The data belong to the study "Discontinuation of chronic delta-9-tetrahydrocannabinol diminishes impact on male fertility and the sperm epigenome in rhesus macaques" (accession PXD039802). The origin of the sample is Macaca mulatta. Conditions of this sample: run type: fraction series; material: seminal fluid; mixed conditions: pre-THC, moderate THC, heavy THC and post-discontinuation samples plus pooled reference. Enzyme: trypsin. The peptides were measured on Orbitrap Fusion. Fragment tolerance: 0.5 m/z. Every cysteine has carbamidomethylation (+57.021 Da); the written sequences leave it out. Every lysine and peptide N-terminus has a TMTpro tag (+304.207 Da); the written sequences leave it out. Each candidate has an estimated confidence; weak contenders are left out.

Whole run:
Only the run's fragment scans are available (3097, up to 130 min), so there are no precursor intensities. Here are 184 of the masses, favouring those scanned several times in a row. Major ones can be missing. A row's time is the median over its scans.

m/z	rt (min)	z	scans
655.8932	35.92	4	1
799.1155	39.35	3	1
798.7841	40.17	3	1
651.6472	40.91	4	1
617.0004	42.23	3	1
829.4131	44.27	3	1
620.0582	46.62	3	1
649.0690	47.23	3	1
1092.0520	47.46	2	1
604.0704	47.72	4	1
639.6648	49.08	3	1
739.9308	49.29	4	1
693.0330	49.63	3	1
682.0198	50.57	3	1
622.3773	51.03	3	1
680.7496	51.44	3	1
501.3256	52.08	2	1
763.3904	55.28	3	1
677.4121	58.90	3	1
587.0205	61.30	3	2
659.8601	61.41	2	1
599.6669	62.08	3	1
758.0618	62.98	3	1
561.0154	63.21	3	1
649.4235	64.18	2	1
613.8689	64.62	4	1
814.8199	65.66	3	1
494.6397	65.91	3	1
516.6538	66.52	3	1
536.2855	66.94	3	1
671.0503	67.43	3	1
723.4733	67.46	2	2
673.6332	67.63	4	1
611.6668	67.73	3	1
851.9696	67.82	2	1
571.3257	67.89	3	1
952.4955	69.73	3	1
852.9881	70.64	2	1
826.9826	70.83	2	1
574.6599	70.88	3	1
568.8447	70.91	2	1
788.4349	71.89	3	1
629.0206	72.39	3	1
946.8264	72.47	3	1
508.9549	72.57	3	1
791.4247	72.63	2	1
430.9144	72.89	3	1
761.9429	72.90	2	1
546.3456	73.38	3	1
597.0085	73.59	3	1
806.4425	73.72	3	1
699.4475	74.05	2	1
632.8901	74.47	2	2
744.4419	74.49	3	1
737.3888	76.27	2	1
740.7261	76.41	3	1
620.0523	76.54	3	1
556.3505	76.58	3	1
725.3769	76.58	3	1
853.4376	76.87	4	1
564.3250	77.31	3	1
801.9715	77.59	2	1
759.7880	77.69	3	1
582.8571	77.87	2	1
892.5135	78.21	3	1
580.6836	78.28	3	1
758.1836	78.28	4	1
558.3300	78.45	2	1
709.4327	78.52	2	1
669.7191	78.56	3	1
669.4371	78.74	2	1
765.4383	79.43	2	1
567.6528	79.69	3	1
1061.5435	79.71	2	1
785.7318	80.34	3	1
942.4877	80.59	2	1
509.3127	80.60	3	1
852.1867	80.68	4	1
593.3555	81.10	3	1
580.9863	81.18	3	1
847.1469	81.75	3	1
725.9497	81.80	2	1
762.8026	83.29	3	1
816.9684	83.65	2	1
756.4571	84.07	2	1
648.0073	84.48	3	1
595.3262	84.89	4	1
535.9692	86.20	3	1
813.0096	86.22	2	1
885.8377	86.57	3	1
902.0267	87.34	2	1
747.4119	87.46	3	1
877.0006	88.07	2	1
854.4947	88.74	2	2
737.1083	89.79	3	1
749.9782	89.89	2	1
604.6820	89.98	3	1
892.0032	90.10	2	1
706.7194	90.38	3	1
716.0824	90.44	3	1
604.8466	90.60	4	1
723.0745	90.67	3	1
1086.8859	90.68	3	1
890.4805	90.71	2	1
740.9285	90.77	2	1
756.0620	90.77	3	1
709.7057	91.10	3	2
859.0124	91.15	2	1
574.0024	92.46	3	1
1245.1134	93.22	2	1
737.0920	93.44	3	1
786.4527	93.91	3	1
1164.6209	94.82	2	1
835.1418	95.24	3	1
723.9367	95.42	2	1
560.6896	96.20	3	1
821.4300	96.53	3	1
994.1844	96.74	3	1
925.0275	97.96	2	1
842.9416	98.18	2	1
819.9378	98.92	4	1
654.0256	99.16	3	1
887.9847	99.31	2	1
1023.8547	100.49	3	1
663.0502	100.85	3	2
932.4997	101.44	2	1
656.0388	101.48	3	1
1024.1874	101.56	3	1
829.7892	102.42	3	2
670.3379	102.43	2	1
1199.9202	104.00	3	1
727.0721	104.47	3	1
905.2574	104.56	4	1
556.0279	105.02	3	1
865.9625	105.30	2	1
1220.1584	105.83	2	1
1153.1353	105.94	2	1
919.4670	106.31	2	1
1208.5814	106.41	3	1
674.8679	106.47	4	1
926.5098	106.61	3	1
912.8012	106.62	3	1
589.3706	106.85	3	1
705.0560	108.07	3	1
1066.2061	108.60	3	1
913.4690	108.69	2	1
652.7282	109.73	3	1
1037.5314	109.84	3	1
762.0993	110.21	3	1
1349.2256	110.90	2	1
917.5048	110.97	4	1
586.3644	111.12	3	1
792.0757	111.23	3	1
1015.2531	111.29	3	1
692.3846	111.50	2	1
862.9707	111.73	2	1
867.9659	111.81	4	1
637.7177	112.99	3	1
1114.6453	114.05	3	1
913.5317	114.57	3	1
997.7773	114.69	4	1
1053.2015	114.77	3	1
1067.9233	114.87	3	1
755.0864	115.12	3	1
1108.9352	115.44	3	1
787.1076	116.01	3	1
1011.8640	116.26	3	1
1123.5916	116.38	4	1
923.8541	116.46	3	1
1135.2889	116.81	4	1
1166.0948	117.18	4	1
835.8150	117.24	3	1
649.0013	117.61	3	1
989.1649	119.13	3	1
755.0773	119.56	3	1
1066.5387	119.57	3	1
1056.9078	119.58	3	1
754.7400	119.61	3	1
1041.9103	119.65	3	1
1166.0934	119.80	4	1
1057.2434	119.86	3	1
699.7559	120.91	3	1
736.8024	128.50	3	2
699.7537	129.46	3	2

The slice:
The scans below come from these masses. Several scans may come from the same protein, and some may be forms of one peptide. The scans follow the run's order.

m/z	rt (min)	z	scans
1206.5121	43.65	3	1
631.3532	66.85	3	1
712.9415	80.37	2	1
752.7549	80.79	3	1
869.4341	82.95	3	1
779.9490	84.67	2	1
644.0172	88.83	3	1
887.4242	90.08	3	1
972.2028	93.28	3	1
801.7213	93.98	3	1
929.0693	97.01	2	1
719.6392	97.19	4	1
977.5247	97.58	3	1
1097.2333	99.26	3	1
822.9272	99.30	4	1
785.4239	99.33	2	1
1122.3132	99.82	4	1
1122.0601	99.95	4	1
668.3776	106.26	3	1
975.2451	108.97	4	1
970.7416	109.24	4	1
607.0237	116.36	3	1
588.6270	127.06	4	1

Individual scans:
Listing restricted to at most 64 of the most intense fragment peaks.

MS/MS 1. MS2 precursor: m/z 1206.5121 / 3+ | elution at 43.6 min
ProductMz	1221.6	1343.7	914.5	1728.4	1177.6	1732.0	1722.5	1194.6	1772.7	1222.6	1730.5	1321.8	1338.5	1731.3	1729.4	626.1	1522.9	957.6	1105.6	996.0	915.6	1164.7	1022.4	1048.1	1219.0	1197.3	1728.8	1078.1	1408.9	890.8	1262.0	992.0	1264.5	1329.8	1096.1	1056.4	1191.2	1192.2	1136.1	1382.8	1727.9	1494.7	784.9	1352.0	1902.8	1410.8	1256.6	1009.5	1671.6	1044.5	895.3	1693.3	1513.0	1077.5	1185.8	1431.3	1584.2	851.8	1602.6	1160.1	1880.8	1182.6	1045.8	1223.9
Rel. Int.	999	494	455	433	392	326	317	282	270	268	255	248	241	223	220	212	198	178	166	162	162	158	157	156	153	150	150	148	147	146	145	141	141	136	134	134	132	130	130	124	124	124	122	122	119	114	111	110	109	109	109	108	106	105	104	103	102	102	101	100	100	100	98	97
Call: GSYGSGGSSYGSGGGSYGSGGGGGGHGSYGSGSSSGGYR isolated at M+1
Est. probability: 40%
Protein: Keratin, type II cytoskeletal 1 (KRT1, P04264, Homo sapiens) (or a close relative), a common contaminant, if the peptide is right
Peak labels: 1221.6 = y(13), 914.5 = y(10), 1772.7 = b(17), 1222.6 = y(13) iso1, 1522.9 = b(15), 957.6 = b(8), 915.6 = y(10) iso1, 1164.7 = y(12), 1048.1 = y(24)^2, 1408.9 = b(13), 1264.5 = b(11), 1044.5 = b(9) or b(22)^2, 1077.5 = y(11), 1431.3 = y(34)^2

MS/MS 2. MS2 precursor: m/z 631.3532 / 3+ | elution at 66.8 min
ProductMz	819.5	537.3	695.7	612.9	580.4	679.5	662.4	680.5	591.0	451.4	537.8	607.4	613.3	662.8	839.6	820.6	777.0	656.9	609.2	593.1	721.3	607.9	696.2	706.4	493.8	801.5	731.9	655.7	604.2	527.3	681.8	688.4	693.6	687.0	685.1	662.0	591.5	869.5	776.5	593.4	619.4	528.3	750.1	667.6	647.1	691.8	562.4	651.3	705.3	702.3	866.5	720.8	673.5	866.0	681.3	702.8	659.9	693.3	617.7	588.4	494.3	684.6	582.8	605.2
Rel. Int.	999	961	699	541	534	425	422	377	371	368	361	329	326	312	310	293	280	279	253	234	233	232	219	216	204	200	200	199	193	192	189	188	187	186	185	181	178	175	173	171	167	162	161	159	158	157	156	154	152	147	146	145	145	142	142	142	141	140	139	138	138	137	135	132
Call: WQSIPHCVEK
Est. probability: 99%
Protein: Complement factor H (CFH, H9H3P6)
Peak labels: 819.5 = b(4), 537.3 = y(6)^2, 580.4 = y(2), 679.5 = y(3), 451.4 = y(1), 607.4 = b(7)^2, 839.6 = y(4), 820.6 = b(4) iso1, 656.9 = b(8)^2, 706.4 = b(3), 801.5 = b(4)-18, 527.3 = b(6)^2, 688.4 = b(3)-18, 619.4 = b(2), 562.4 = y(2)-18

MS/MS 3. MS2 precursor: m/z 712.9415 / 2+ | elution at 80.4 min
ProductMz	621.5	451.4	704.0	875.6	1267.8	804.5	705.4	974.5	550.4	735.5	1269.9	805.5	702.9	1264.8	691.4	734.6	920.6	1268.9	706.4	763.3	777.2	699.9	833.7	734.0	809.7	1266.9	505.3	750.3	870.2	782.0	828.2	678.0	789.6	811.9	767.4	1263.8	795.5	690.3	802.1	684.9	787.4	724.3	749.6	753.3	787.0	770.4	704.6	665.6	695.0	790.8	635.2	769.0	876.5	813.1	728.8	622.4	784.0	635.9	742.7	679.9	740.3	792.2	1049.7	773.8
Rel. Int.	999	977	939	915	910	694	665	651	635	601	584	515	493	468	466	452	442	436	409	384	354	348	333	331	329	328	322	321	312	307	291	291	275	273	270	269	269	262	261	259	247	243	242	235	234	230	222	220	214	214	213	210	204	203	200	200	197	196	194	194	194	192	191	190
Call: AEWLAVK
Est. probability: 99%
Protein: Soluble calcium-activated nucleotidase 1 (CANT1, A0A5F8ACC7)
Peak labels: 621.5 = y(3), 451.4 = y(1), 704.0 = prec-18^2, 875.6 = b(5), 804.5 = b(4), 974.5 = b(6), 550.4 = y(2), 691.4 = b(3), 734.6 = y(4), 920.6 = y(5), 505.3 = b(2), 876.5 = b(5) iso1, 622.4 = y(3) iso1, 1049.7 = y(6)

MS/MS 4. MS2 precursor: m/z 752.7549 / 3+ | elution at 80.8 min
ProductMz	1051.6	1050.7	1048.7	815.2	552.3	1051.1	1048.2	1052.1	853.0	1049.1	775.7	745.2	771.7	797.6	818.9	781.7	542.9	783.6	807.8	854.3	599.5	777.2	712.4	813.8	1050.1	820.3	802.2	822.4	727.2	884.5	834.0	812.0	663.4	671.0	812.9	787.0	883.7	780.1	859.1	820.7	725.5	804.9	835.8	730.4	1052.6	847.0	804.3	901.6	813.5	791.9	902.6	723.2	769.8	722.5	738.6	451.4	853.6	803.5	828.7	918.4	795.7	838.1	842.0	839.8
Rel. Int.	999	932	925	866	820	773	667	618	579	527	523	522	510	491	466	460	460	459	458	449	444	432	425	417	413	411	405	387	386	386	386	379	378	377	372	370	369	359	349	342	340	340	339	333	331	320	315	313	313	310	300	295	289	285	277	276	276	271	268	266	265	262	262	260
Call: KALYLQYTDETFR
Est. probability: 90%
Protein: Ceruloplasmin (CP, F7GFB4)
Peak labels: 552.3 = y(4), 853.0 = b(9)^2, 745.2 = b(7)^2, 663.4 = b(6)^2, 795.7 = b(8)^2

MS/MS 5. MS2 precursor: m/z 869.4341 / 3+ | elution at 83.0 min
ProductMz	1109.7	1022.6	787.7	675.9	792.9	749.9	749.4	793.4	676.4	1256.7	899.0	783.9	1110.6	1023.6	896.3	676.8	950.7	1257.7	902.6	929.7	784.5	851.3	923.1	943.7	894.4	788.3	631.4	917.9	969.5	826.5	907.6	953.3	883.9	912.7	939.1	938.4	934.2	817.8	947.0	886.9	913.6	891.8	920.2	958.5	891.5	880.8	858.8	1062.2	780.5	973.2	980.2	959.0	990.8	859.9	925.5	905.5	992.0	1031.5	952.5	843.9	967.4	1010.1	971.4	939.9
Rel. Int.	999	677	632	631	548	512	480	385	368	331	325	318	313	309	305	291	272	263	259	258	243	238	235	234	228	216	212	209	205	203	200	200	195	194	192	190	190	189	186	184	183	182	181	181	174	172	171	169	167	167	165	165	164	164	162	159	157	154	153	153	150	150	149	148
Call: THLYVCGSGAFSPVCTYLNR
Est. probability: 90%
Protein: Semaphorin-3C (SEMA3C, F7HNG1)
Peak labels: 1109.7 = y(9), 1022.6 = y(8), 675.9 = b(10)^2, 792.9 = b(12)^2, 749.4 = b(11)^2, 1256.7 = y(10), 1110.6 = y(9) iso1, 1023.6 = y(8) iso1, 1257.7 = y(10) iso1, 894.4 = y(16)^2, 826.5 = y(6), 925.5 = y(7)

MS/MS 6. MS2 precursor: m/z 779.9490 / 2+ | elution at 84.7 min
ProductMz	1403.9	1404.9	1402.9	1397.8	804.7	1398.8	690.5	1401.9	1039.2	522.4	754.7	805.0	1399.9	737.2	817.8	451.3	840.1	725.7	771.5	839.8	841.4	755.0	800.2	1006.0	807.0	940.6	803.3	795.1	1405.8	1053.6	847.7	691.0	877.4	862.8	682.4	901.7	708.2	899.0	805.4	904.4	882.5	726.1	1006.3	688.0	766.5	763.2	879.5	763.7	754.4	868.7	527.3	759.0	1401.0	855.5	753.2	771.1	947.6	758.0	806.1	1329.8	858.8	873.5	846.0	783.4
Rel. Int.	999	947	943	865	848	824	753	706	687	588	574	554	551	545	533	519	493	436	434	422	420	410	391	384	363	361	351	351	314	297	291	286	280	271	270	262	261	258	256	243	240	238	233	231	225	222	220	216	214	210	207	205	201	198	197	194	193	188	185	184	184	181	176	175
Call: GSYTQVIFLAR
Est. probability: 90%
Protein: Lysosomal alpha-glucosidase (GAA, F7AD90)
Peak labels: 841.4 = b(5), 940.6 = b(6), 1053.6 = b(7), 771.1 = prec-18^2, 947.6 = y(8)

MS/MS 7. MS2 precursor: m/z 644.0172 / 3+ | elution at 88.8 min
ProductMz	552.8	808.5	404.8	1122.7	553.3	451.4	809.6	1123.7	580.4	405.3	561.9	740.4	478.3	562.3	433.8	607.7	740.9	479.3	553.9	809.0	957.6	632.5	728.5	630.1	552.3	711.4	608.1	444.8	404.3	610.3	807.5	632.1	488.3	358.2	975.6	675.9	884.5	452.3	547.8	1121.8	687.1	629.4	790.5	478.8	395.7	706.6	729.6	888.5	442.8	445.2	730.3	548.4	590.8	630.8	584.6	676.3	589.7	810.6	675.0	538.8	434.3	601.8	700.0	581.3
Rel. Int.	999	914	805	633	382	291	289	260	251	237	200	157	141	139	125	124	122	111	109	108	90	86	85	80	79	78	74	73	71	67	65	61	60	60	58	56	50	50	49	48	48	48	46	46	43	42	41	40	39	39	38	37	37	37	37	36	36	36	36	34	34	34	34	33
Call: LPNVCSFPMEK
Est. probability: 99%
Protein: Serine peptidase inhibitor, Kunitz type 3 (SPINT3, G7N4Q1)
Peak labels: 552.8 = b(7)-18^2, 808.5 = y(4), 404.8 = y(4)^2, 1122.7 = b(7), 451.4 = y(1), 1123.7 = b(7) iso1, 580.4 = y(2), 561.9 = b(7)^2, 740.4 = b(10)^2, 478.3 = y(5)^2, 957.6 = b(6)-18, 728.5 = b(4), 444.8 = b(5)^2, 488.3 = b(6)^2, 975.6 = b(6), 675.9 = b(9)^2, 452.3 = y(1) iso1, 629.4 = b(3), 790.5 = y(4)-18, 729.6 = b(4) iso1, 888.5 = b(5), 581.3 = y(2) iso1

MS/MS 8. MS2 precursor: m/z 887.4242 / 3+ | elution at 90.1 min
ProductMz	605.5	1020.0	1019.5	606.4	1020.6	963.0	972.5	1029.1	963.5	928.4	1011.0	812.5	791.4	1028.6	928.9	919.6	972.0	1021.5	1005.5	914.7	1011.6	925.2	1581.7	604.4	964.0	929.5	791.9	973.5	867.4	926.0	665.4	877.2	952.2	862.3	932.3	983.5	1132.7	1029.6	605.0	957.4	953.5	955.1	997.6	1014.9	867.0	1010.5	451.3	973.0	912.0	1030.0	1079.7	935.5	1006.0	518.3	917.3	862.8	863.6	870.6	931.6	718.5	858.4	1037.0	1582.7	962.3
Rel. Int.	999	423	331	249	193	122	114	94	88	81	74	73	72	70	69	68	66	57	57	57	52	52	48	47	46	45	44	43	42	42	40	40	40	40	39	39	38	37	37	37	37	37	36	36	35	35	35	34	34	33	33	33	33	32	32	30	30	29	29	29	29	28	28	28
Call: NVFFCCN(+0.98)GNYCNSLPGK
Est. probability: 80%
Alternative assignments: NVFFCCNGN(+0.98)YCNSLPGK 15%
Protein: UPAR/Ly6 domain-containing protein (A0A5F8AFE9)
Peak labels for the first candidate: 605.5 = y(3), 1019.5 = b(14)-18^2, 606.4 = y(3) iso1, 963.0 = b(13)-18^2, 972.5 = b(5), 928.4 = b(12)^2, 812.5 = b(4), 791.4 = b(10)^2, 1028.6 = b(14)^2, 919.6 = y(6), 972.0 = b(13)^2, 1581.7 = b(10), 665.4 = b(3), 1132.7 = b(6), 451.3 = y(1), 1079.7 = y(7), 518.3 = b(2), 718.5 = y(4), 1582.7 = b(10) iso1

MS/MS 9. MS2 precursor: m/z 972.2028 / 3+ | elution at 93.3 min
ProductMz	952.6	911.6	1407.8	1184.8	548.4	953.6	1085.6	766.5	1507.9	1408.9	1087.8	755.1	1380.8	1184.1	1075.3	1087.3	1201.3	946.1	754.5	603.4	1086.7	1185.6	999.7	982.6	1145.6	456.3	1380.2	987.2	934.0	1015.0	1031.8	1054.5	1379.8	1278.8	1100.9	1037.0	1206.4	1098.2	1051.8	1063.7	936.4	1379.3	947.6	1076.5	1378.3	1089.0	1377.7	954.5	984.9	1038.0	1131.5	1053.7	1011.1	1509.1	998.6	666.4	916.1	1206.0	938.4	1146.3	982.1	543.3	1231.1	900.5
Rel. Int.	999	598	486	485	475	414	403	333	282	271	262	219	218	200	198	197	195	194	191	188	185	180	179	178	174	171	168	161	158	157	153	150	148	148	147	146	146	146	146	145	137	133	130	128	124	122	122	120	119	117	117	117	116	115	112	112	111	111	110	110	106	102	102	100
Call: ANLYWPGTAEPLLVSSPEHPK
Est. probability: 99%
Protein: N-sulfoglucosamine sulfohydrolase (SGSH, F7HHZ9)
Peak labels: 952.6 = b(5), 911.6 = y(5), 1407.8 = b(10), 1184.8 = y(8), 548.4 = y(2), 953.6 = b(5) iso1, 1085.6 = y(7), 766.5 = b(4), 1507.9 = y(11), 1408.9 = b(10) iso1, 1184.1 = b(19)^2, 1075.3 = y(17)^2, 754.5 = y(11)^2, 603.4 = b(3), 1086.7 = y(7) iso1, 1185.6 = y(8) iso1, 456.3 = y(5)^2, 1278.8 = b(9), 1509.1 = y(11) iso1, 998.6 = y(6), 982.1 = y(16)^2, 543.3 = y(7)^2

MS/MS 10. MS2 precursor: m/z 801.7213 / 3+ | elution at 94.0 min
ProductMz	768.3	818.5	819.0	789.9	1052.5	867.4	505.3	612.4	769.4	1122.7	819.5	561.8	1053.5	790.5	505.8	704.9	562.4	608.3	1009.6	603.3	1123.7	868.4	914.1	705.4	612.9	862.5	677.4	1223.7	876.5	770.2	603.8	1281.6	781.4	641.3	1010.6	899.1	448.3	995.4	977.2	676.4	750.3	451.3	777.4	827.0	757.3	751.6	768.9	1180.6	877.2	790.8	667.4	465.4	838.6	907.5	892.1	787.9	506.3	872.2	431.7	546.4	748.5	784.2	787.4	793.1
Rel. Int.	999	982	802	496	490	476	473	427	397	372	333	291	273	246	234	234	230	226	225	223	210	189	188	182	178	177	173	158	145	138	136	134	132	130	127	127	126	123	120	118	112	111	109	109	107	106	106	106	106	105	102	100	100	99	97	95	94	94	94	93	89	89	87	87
Call: GALMANFLTQGQVCCN(+0.98)GTR
Est. probability: 90%
Protein: 4-trimethylaminobutyraldehyde dehydrogenase (ALDH9A1, G7MF77)
Peak labels: 768.3 = y(6), 818.5 = b(13)^2, 1052.5 = y(9), 867.4 = y(7), 612.4 = b(9)^2, 1122.7 = b(8), 1053.5 = y(9) iso1, 704.9 = b(11)^2, 608.3 = y(5), 1009.6 = b(7), 1123.7 = b(8) iso1, 868.4 = y(7) iso1, 862.5 = b(6), 677.4 = b(4), 1223.7 = b(9), 1281.6 = y(11), 641.3 = y(11)^2, 1010.6 = b(7) iso1, 448.3 = y(4), 995.4 = y(8), 676.4 = b(10)^2, 750.3 = y(6)-18, 768.9 = b(12)^2, 1180.6 = y(10), 546.4 = b(3), 748.5 = b(5)

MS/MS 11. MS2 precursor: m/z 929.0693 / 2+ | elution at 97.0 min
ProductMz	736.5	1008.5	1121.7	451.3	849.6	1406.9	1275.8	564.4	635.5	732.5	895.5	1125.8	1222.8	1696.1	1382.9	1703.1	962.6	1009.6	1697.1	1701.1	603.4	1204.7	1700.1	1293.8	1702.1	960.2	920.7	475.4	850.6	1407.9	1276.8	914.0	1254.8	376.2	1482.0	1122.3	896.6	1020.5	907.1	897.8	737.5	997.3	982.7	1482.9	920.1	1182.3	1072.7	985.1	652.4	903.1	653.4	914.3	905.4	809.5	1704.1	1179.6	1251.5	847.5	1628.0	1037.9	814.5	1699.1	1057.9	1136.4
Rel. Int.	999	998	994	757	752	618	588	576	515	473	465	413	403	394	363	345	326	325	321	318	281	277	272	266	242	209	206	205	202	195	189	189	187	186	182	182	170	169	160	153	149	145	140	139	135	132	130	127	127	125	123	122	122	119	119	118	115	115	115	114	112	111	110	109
Call: AVQEYIITAIK
Est. probability: 99%
Protein: KIAA1549 (KIAA1549, F7HS00)
Peak labels: 736.5 = y(4), 1008.5 = b(6), 1121.7 = b(7), 451.3 = y(1), 849.6 = y(5), 1406.9 = b(10), 1275.8 = b(9)-18, 564.4 = y(2), 635.5 = y(3), 732.5 = b(4), 895.5 = b(5), 1125.8 = y(7), 1222.8 = b(8), 1382.9 = y(9), 962.6 = y(6), 1009.6 = b(6) iso1, 603.4 = b(3), 1204.7 = b(8)-18, 1293.8 = b(9), 475.4 = b(2), 850.6 = y(5) iso1, 1407.9 = b(10) iso1, 1254.8 = y(8), 376.2 = b(1), 1482.0 = y(10), 896.6 = b(5) iso1, 737.5 = y(4) iso1, 1482.9 = y(10) iso1, 920.1 = prec-18^2

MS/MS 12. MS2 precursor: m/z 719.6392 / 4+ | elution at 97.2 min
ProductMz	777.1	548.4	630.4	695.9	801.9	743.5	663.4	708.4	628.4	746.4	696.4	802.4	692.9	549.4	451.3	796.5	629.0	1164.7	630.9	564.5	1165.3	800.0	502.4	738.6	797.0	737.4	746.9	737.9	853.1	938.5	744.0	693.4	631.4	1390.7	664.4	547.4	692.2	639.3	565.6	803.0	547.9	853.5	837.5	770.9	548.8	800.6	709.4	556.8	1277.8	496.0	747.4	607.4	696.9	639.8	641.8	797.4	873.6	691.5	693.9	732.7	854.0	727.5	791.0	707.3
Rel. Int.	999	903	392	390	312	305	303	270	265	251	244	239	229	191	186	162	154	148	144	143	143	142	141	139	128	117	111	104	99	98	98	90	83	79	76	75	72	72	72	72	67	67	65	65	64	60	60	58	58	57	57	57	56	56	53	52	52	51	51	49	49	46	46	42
Call: IGDEYFTFITECKDPK
Est. probability: 99%
Protein: T-complex protein 1 subunit gamma (CCT3, G7MDZ6)
Peak labels: 548.4 = y(2), 630.4 = b(8)-18^2, 695.9 = b(9)^2, 801.9 = b(11)-18^2, 743.5 = y(7)^2, 663.4 = y(3), 628.4 = y(5)^2, 746.4 = b(10)^2, 692.9 = y(6)^2, 451.3 = y(1), 1164.7 = b(14)^2, 800.0 = y(8)^2, 737.4 = b(10)-18^2, 1390.7 = b(9), 664.4 = y(3) iso1, 639.3 = b(8)^2, 1277.8 = b(8), 873.6 = y(9)^2, 791.0 = y(8)-18^2

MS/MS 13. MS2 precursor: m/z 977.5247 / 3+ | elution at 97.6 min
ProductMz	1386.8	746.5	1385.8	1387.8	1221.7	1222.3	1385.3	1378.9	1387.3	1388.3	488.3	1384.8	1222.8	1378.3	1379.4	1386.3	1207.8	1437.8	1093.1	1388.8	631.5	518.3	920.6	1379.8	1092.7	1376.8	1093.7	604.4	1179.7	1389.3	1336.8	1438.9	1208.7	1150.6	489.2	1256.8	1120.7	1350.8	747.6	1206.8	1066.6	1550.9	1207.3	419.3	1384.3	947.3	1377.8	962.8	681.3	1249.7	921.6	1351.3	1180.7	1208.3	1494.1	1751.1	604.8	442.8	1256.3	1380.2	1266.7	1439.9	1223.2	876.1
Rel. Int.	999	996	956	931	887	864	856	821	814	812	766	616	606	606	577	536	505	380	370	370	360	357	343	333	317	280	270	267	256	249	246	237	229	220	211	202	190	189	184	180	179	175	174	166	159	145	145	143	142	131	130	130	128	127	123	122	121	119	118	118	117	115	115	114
Call: no confident match

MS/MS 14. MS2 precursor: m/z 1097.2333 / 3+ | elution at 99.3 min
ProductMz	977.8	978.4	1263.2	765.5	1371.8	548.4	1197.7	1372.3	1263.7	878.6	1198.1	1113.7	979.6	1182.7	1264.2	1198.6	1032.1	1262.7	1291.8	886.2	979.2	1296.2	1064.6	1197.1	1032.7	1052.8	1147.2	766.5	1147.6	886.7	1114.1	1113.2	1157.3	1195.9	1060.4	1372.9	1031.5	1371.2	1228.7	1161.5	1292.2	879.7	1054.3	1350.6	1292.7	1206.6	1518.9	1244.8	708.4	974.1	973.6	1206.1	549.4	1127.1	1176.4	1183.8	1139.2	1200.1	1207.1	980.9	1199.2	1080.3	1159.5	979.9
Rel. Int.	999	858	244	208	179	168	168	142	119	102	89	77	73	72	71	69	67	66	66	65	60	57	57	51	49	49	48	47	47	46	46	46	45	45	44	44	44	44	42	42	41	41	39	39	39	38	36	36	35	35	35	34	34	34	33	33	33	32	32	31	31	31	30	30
Call: EVYIQ(+0.98)HFTGEYVYQYSVLGCPK
Est. probability: 55%
Alternative assignments: EVYIQHFTGEYVYQYSVLGCPK isolated at M+1 15%; EVYIQHFTGEYVYQ(+0.98)YSVLGCPK 5%
Protein: UPAR/Ly6 domain-containing protein (A0A5F8AFE9), if the peptide is right
Peak labels for the first candidate: 977.8 = y(6), 1263.2 = b(18)^2, 765.5 = y(4), 1371.8 = b(20)^2, 548.4 = y(2), 1197.7 = b(17)-18^2, 878.6 = y(5), 1113.7 = b(15)^2, 1032.1 = b(14)^2, 1291.8 = b(19)^2, 1064.6 = y(7), 766.5 = y(4) iso1, 886.7 = b(12)^2, 879.7 = y(5) iso1, 1206.6 = b(17)^2, 1518.9 = y(10), 708.4 = y(3), 549.4 = y(2) iso1

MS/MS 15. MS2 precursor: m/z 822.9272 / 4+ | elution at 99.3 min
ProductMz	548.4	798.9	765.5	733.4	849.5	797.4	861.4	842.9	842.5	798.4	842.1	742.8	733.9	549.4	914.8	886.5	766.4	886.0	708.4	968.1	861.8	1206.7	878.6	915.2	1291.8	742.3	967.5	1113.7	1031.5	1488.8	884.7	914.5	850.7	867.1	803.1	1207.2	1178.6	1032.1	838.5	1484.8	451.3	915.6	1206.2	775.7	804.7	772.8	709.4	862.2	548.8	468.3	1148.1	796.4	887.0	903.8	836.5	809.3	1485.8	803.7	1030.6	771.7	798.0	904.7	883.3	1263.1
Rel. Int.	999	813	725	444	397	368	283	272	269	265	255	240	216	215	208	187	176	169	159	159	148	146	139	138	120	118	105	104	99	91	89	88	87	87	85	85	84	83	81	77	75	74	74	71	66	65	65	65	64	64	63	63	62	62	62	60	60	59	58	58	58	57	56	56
Call: EVYIQHFTGEYVYQYSVLGCPK
Est. probability: 90%
Protein: UPAR/Ly6 domain-containing protein (A0A5F8AFE9)
Peak labels: 548.4 = y(2), 765.5 = y(4), 766.4 = y(4) iso1, 886.0 = b(12)^2, 708.4 = y(3), 878.6 = y(5), 967.5 = b(13)^2, 1031.5 = b(14)^2, 451.3 = y(1), 1206.2 = b(17)^2, 709.4 = y(3) iso1, 836.5 = b(11)^2

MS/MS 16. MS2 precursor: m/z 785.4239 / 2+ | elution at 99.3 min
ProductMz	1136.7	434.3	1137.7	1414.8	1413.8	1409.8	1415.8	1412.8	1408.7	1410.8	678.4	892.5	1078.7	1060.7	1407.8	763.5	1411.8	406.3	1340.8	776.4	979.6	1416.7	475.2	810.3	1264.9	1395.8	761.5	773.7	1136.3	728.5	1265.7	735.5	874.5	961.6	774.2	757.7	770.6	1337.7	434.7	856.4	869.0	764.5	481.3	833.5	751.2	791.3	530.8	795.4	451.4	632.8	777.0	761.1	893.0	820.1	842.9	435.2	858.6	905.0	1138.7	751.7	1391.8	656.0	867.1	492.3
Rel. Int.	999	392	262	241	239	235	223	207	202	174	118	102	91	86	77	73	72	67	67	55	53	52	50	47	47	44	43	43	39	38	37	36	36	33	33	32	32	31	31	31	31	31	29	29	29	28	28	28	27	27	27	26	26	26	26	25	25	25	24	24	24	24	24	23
Call: EPFTISVWMR
Est. probability: 99%
Protein: Beta-catenin-interacting protein 1 (CLSTN1, F7HLC1)
Peak labels: 1136.7 = y(9), 434.3 = b(1), 1137.7 = y(9) iso1, 678.4 = b(3) or y(5), 892.5 = y(7), 1078.7 = b(7), 1060.7 = b(7)-18, 406.3 = a(1), 979.6 = b(6), 475.2 = y(3)-17, 1264.9 = b(8), 1395.8 = b(9), 761.5 = b(4)-18, 1265.7 = b(8) iso1, 961.6 = b(6)-18, 492.3 = y(3)

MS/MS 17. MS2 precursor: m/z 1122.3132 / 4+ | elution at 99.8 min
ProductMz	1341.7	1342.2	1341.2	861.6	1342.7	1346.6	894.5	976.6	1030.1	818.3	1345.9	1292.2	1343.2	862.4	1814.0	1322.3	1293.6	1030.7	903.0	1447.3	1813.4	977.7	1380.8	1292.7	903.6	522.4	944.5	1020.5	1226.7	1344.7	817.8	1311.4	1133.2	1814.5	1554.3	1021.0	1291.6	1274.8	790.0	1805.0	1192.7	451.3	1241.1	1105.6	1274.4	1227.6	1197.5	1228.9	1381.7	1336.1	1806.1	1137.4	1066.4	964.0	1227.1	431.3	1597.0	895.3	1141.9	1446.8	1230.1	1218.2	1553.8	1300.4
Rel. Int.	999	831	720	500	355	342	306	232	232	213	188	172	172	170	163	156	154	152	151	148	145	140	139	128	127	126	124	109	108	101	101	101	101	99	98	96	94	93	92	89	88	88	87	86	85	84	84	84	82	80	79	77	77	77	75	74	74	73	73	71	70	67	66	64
Call: KFCAGGSYVGEDCPQ(+0.98)WMVPITISTSEDPNQAK
Est. probability: 80%
Protein: Aminopeptidase (NPEPPS, H9ZFL2), if the peptide is right
Peak labels: 1341.7 = b(18)^2, 861.6 = y(5), 976.6 = y(6), 1292.2 = b(17)^2, 862.4 = y(5) iso1, 1293.6 = y(9), 903.0 = y(14)^2, 1813.4 = b(27)^2, 977.7 = y(6) iso1, 1380.8 = y(10), 522.4 = y(2), 1020.5 = b(13)^2, 1226.7 = b(16)^2, 790.0 = b(9)^2, 1805.0 = y(14), 1192.7 = y(8), 451.3 = y(1), 1105.6 = y(7), 1381.7 = y(10) iso1, 1806.1 = y(14) iso1, 431.3 = y(5)^2, 1446.8 = b(20)^2, 1553.8 = b(22)^2

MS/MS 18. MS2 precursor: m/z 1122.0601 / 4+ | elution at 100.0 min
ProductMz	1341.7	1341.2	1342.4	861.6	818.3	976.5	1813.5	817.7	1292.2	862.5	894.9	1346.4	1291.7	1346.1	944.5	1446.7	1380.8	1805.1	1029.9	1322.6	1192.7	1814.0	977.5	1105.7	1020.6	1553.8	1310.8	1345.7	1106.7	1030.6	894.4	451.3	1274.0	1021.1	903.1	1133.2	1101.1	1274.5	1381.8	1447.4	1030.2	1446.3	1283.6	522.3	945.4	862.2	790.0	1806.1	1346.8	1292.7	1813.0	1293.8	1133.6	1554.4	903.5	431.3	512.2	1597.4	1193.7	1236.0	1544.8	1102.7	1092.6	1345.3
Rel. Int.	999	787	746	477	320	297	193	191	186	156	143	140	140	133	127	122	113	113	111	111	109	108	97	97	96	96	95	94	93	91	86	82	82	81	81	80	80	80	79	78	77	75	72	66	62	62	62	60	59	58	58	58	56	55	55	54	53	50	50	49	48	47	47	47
Call: KFCAGGSYVGEDCPQWMVPITISTSEDPNQAK
Est. probability: 90%
Protein: Aminopeptidase (NPEPPS, H9ZFL2)
Peak labels: 1341.2 = b(18)^2, 861.6 = y(5), 818.3 = b(10)^2, 976.5 = y(6), 1291.7 = b(17)^2, 1380.8 = y(10), 1805.1 = y(14), 1192.7 = y(8), 977.5 = y(6) iso1, 1105.7 = y(7), 1020.6 = b(13)^2, 1553.8 = b(22)^2, 451.3 = y(1), 903.1 = y(14)^2, 1133.2 = b(15)^2, 1381.8 = y(10) iso1, 1446.3 = b(20)^2, 522.3 = y(2), 790.0 = b(9)^2, 1806.1 = y(14) iso1, 1813.0 = b(27)^2, 431.3 = y(5)^2, 1193.7 = y(8) iso1

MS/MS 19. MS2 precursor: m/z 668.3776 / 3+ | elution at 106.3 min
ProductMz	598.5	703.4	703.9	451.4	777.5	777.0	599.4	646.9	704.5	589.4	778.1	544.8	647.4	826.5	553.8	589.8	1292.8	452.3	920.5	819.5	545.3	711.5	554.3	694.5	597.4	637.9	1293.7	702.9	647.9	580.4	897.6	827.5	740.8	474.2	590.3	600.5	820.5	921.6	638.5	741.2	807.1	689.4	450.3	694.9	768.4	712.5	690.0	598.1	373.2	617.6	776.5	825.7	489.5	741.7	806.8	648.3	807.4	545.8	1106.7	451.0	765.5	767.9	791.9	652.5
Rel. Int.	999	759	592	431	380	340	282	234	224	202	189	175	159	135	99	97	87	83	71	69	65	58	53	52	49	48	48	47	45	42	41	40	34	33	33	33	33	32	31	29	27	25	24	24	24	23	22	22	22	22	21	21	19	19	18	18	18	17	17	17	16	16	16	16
Call: LASDGATWADIFK
Est. probability: 99%
Protein: Phospholipase B-like (PLBD2, A0A5F7ZMA3)
Peak labels: 598.5 = y(2), 703.4 = b(11)^2, 451.4 = y(1), 777.0 = b(12)^2, 599.4 = y(2) iso1, 646.9 = b(10)^2, 589.4 = b(9)^2, 544.8 = b(8)-18^2, 826.5 = y(4), 553.8 = b(8)^2, 1292.8 = b(10), 452.3 = y(1) iso1, 920.5 = b(7), 819.5 = b(6), 711.5 = y(3), 637.9 = b(10)-18^2, 1293.7 = b(10) iso1, 897.6 = y(5), 827.5 = y(4) iso1, 820.5 = b(6) iso1, 921.6 = b(7) iso1, 712.5 = y(3) iso1, 1106.7 = b(8)

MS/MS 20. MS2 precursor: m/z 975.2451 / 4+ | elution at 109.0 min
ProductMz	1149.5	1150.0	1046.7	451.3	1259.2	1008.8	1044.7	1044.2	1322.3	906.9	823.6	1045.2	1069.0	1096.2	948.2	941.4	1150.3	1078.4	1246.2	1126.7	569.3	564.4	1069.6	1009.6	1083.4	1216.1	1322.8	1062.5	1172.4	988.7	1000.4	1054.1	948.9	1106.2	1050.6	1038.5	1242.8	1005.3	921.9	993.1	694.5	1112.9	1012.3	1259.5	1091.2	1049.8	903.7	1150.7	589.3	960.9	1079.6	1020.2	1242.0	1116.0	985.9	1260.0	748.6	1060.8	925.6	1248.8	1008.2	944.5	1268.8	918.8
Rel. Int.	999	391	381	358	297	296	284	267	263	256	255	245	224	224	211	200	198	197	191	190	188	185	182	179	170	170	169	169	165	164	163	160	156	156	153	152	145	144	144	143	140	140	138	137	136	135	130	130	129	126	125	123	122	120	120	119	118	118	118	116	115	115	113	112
Call: YILEWCVLSDKAPCIADWQQEDGTVHR
Est. probability: 99%
Protein: Interleukin-6 receptor subunit beta (IL6ST, F7FXB6)
Peak labels: 1149.5 = y(17)-18^2 or y(17)-17^2, 1259.2 = y(19)^2, 1008.8 = b(11)^2, 1044.2 = b(12)^2, 1322.3 = b(17)^2, 823.6 = b(4), 941.4 = y(8), 569.3 = y(5), 1069.6 = y(9), 694.5 = b(3), 1268.8 = b(7)

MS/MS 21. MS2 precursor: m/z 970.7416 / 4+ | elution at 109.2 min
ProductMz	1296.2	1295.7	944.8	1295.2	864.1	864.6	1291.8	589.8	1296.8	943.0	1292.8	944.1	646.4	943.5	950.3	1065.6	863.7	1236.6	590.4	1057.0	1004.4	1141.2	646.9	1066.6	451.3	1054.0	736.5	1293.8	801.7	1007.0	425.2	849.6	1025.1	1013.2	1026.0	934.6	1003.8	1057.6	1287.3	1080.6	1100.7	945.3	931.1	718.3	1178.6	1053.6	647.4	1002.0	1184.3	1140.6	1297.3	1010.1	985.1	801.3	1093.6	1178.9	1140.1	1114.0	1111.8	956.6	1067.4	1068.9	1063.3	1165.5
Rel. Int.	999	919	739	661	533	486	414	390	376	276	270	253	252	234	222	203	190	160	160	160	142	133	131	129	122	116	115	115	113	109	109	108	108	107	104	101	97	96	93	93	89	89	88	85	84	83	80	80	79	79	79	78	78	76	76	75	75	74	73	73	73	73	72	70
Call: SQDTITDLLPNVCSFPMEKGPCQAYMIR
Est. probability: 90%
Protein: Serine peptidase inhibitor, Kunitz type 3 (SPINT3, G7N4Q1)
Peak labels: 1295.2 = y(19)^2, 864.1 = y(19)^3, 1291.8 = b(9), 943.0 = y(13)^2, 1292.8 = b(9) iso1, 950.3 = b(6), 1065.6 = b(7), 1066.6 = b(7) iso1, 736.5 = b(4), 849.6 = b(5), 1178.6 = b(8), 1140.1 = y(16)^2

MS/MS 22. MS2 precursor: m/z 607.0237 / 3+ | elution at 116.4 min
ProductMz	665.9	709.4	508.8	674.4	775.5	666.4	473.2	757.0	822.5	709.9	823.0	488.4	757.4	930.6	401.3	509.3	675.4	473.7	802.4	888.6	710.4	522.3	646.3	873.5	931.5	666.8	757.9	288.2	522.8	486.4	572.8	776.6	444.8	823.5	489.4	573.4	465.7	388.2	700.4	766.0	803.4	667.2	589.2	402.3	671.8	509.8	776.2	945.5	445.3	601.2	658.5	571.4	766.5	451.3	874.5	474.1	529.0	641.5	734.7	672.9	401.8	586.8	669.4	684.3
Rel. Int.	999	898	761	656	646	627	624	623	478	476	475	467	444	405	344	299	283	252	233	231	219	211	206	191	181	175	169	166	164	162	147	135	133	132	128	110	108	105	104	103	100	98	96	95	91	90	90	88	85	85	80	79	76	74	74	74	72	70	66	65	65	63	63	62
Call: DILEIGAQWSILR isolated at M+1
Est. probability: 90%
Alternative assignments: SPIATIRTDSAINR 5%
Peak labels for the first candidate: 665.9 = b(9)^2, 709.4 = b(10)^2, 508.8 = b(7)^2, 674.4 = y(5), 775.5 = b(4), 473.2 = b(6)^2, 757.0 = b(11)-18^2, 822.5 = b(12)^2, 488.4 = y(4), 930.6 = y(8), 401.3 = y(3), 675.4 = y(5) iso1, 802.4 = y(6), 888.6 = b(5), 522.3 = y(9)^2, 873.5 = y(7), 931.5 = y(8) iso1, 288.2 = y(2), 572.8 = b(8)^2, 489.4 = y(4) iso1, 465.7 = y(8)^2, 766.0 = b(11)^2, 803.4 = y(6) iso1, 945.5 = b(6), 874.5 = y(7) iso1, 401.8 = y(6)^2, 586.8 = y(10)^2

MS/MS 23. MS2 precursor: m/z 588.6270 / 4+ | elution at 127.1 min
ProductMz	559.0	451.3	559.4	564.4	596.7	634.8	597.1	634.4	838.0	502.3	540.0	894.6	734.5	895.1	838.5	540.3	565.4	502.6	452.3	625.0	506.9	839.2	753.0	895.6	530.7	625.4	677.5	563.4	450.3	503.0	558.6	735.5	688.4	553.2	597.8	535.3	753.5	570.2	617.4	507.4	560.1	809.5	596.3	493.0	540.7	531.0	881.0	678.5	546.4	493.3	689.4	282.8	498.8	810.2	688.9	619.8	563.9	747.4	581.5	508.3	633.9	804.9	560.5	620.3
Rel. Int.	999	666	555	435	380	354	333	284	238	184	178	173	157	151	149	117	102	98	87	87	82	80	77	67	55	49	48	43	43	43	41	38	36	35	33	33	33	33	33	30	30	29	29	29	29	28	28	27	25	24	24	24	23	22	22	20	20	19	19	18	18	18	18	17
Call: QNELKPGSVLLLK
Est. probability: 85%
Alternative assignments: FKNKEDILK 5%
Protein: Homologous recombination factor with OB-fold (HROB, A0A5F7ZTT0)
Peak labels for the first candidate: 451.3 = y(1), 559.4 = y(10)^3, 564.4 = y(2), 838.0 = b(10)^2, 565.4 = y(2) iso1, 452.3 = y(1) iso1, 677.5 = y(3), 688.4 = b(7)^2, 678.5 = y(3) iso1, 546.4 = y(2)-18

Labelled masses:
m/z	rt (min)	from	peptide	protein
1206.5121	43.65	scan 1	GSYGSGGSSYGSGGGSYGSGGGGGGHGSYGSGSSSGGYR isolated at M+1 (only a guess)	KRT1 of Homo sapiens (or a close relative), a contaminant, if the peptide is right
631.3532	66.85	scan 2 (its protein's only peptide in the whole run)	WQSIPHCVEK	CFH (rests on one peptide)
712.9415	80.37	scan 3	AEWLAVK	CANT1
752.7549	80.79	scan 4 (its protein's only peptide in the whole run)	KALYLQYTDETFR	Ceruloplasmin (F7GFB4) (rests on one peptide)
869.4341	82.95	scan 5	THLYVCGSGAFSPVCTYLNR	SEMA3C
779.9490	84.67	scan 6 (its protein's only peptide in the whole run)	GSYTQVIFLAR	GAA (rests on one peptide)
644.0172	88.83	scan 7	LPNVCSFPMEK	SPINT3
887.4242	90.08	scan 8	NVFFCCN(+0.98)GNYCNSLPGK (site uncertain)	UPAR/Ly6 domain-containing protein (A0A5F8AFE9)
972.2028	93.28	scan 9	ANLYWPGTAEPLLVSSPEHPK	SGSH
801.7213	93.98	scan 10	GALMANFLTQGQVCCN(+0.98)GTR	ALDH9A1
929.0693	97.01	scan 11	AVQEYIITAIK	KIAA1549 (F7HS00)
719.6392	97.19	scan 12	IGDEYFTFITECKDPK	CCT3
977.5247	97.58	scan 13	unassigned	-
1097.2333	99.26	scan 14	EVYIQ(+0.98)HFTGEYVYQYSVLGCPK (uncertain)	UPAR/Ly6 domain-containing protein (A0A5F8AFE9), if the peptide is right
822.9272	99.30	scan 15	EVYIQHFTGEYVYQYSVLGCPK	UPAR/Ly6 domain-containing protein (A0A5F8AFE9)
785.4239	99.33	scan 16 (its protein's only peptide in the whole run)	EPFTISVWMR	CLSTN1 (rests on one peptide)
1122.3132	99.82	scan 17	KFCAGGSYVGEDCPQ(+0.98)WMVPITISTSEDPNQAK (uncertain)	NPEPPS, if the peptide is right
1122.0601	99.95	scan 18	KFCAGGSYVGEDCPQWMVPITISTSEDPNQAK	NPEPPS
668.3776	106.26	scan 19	LASDGATWADIFK	PLBD2
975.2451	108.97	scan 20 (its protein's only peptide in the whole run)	YILEWCVLSDKAPCIADWQQEDGTVHR	IL6ST (rests on one peptide)
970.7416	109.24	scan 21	SQDTITDLLPNVCSFPMEKGPCQAYMIR	SPINT3
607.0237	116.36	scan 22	DILEIGAQWSILR isolated at M+1	-
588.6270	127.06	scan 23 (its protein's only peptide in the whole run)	QNELKPGSVLLLK	HROB (rests on one peptide)

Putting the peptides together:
- Scans 7 and 21: 2 peptides of Serine peptidase inhibitor, Kunitz type 3 (SPINT3, G7N4Q1). These scans cover residues 24-51 of its 89 residues.
- Scans 8 and 15: 2 peptides of UPAR/Ly6 domain-containing protein (A0A5F8AFE9). These scans cover residues 67-88 and 102-118 of its 132 residues. Scan 14 may belong here too.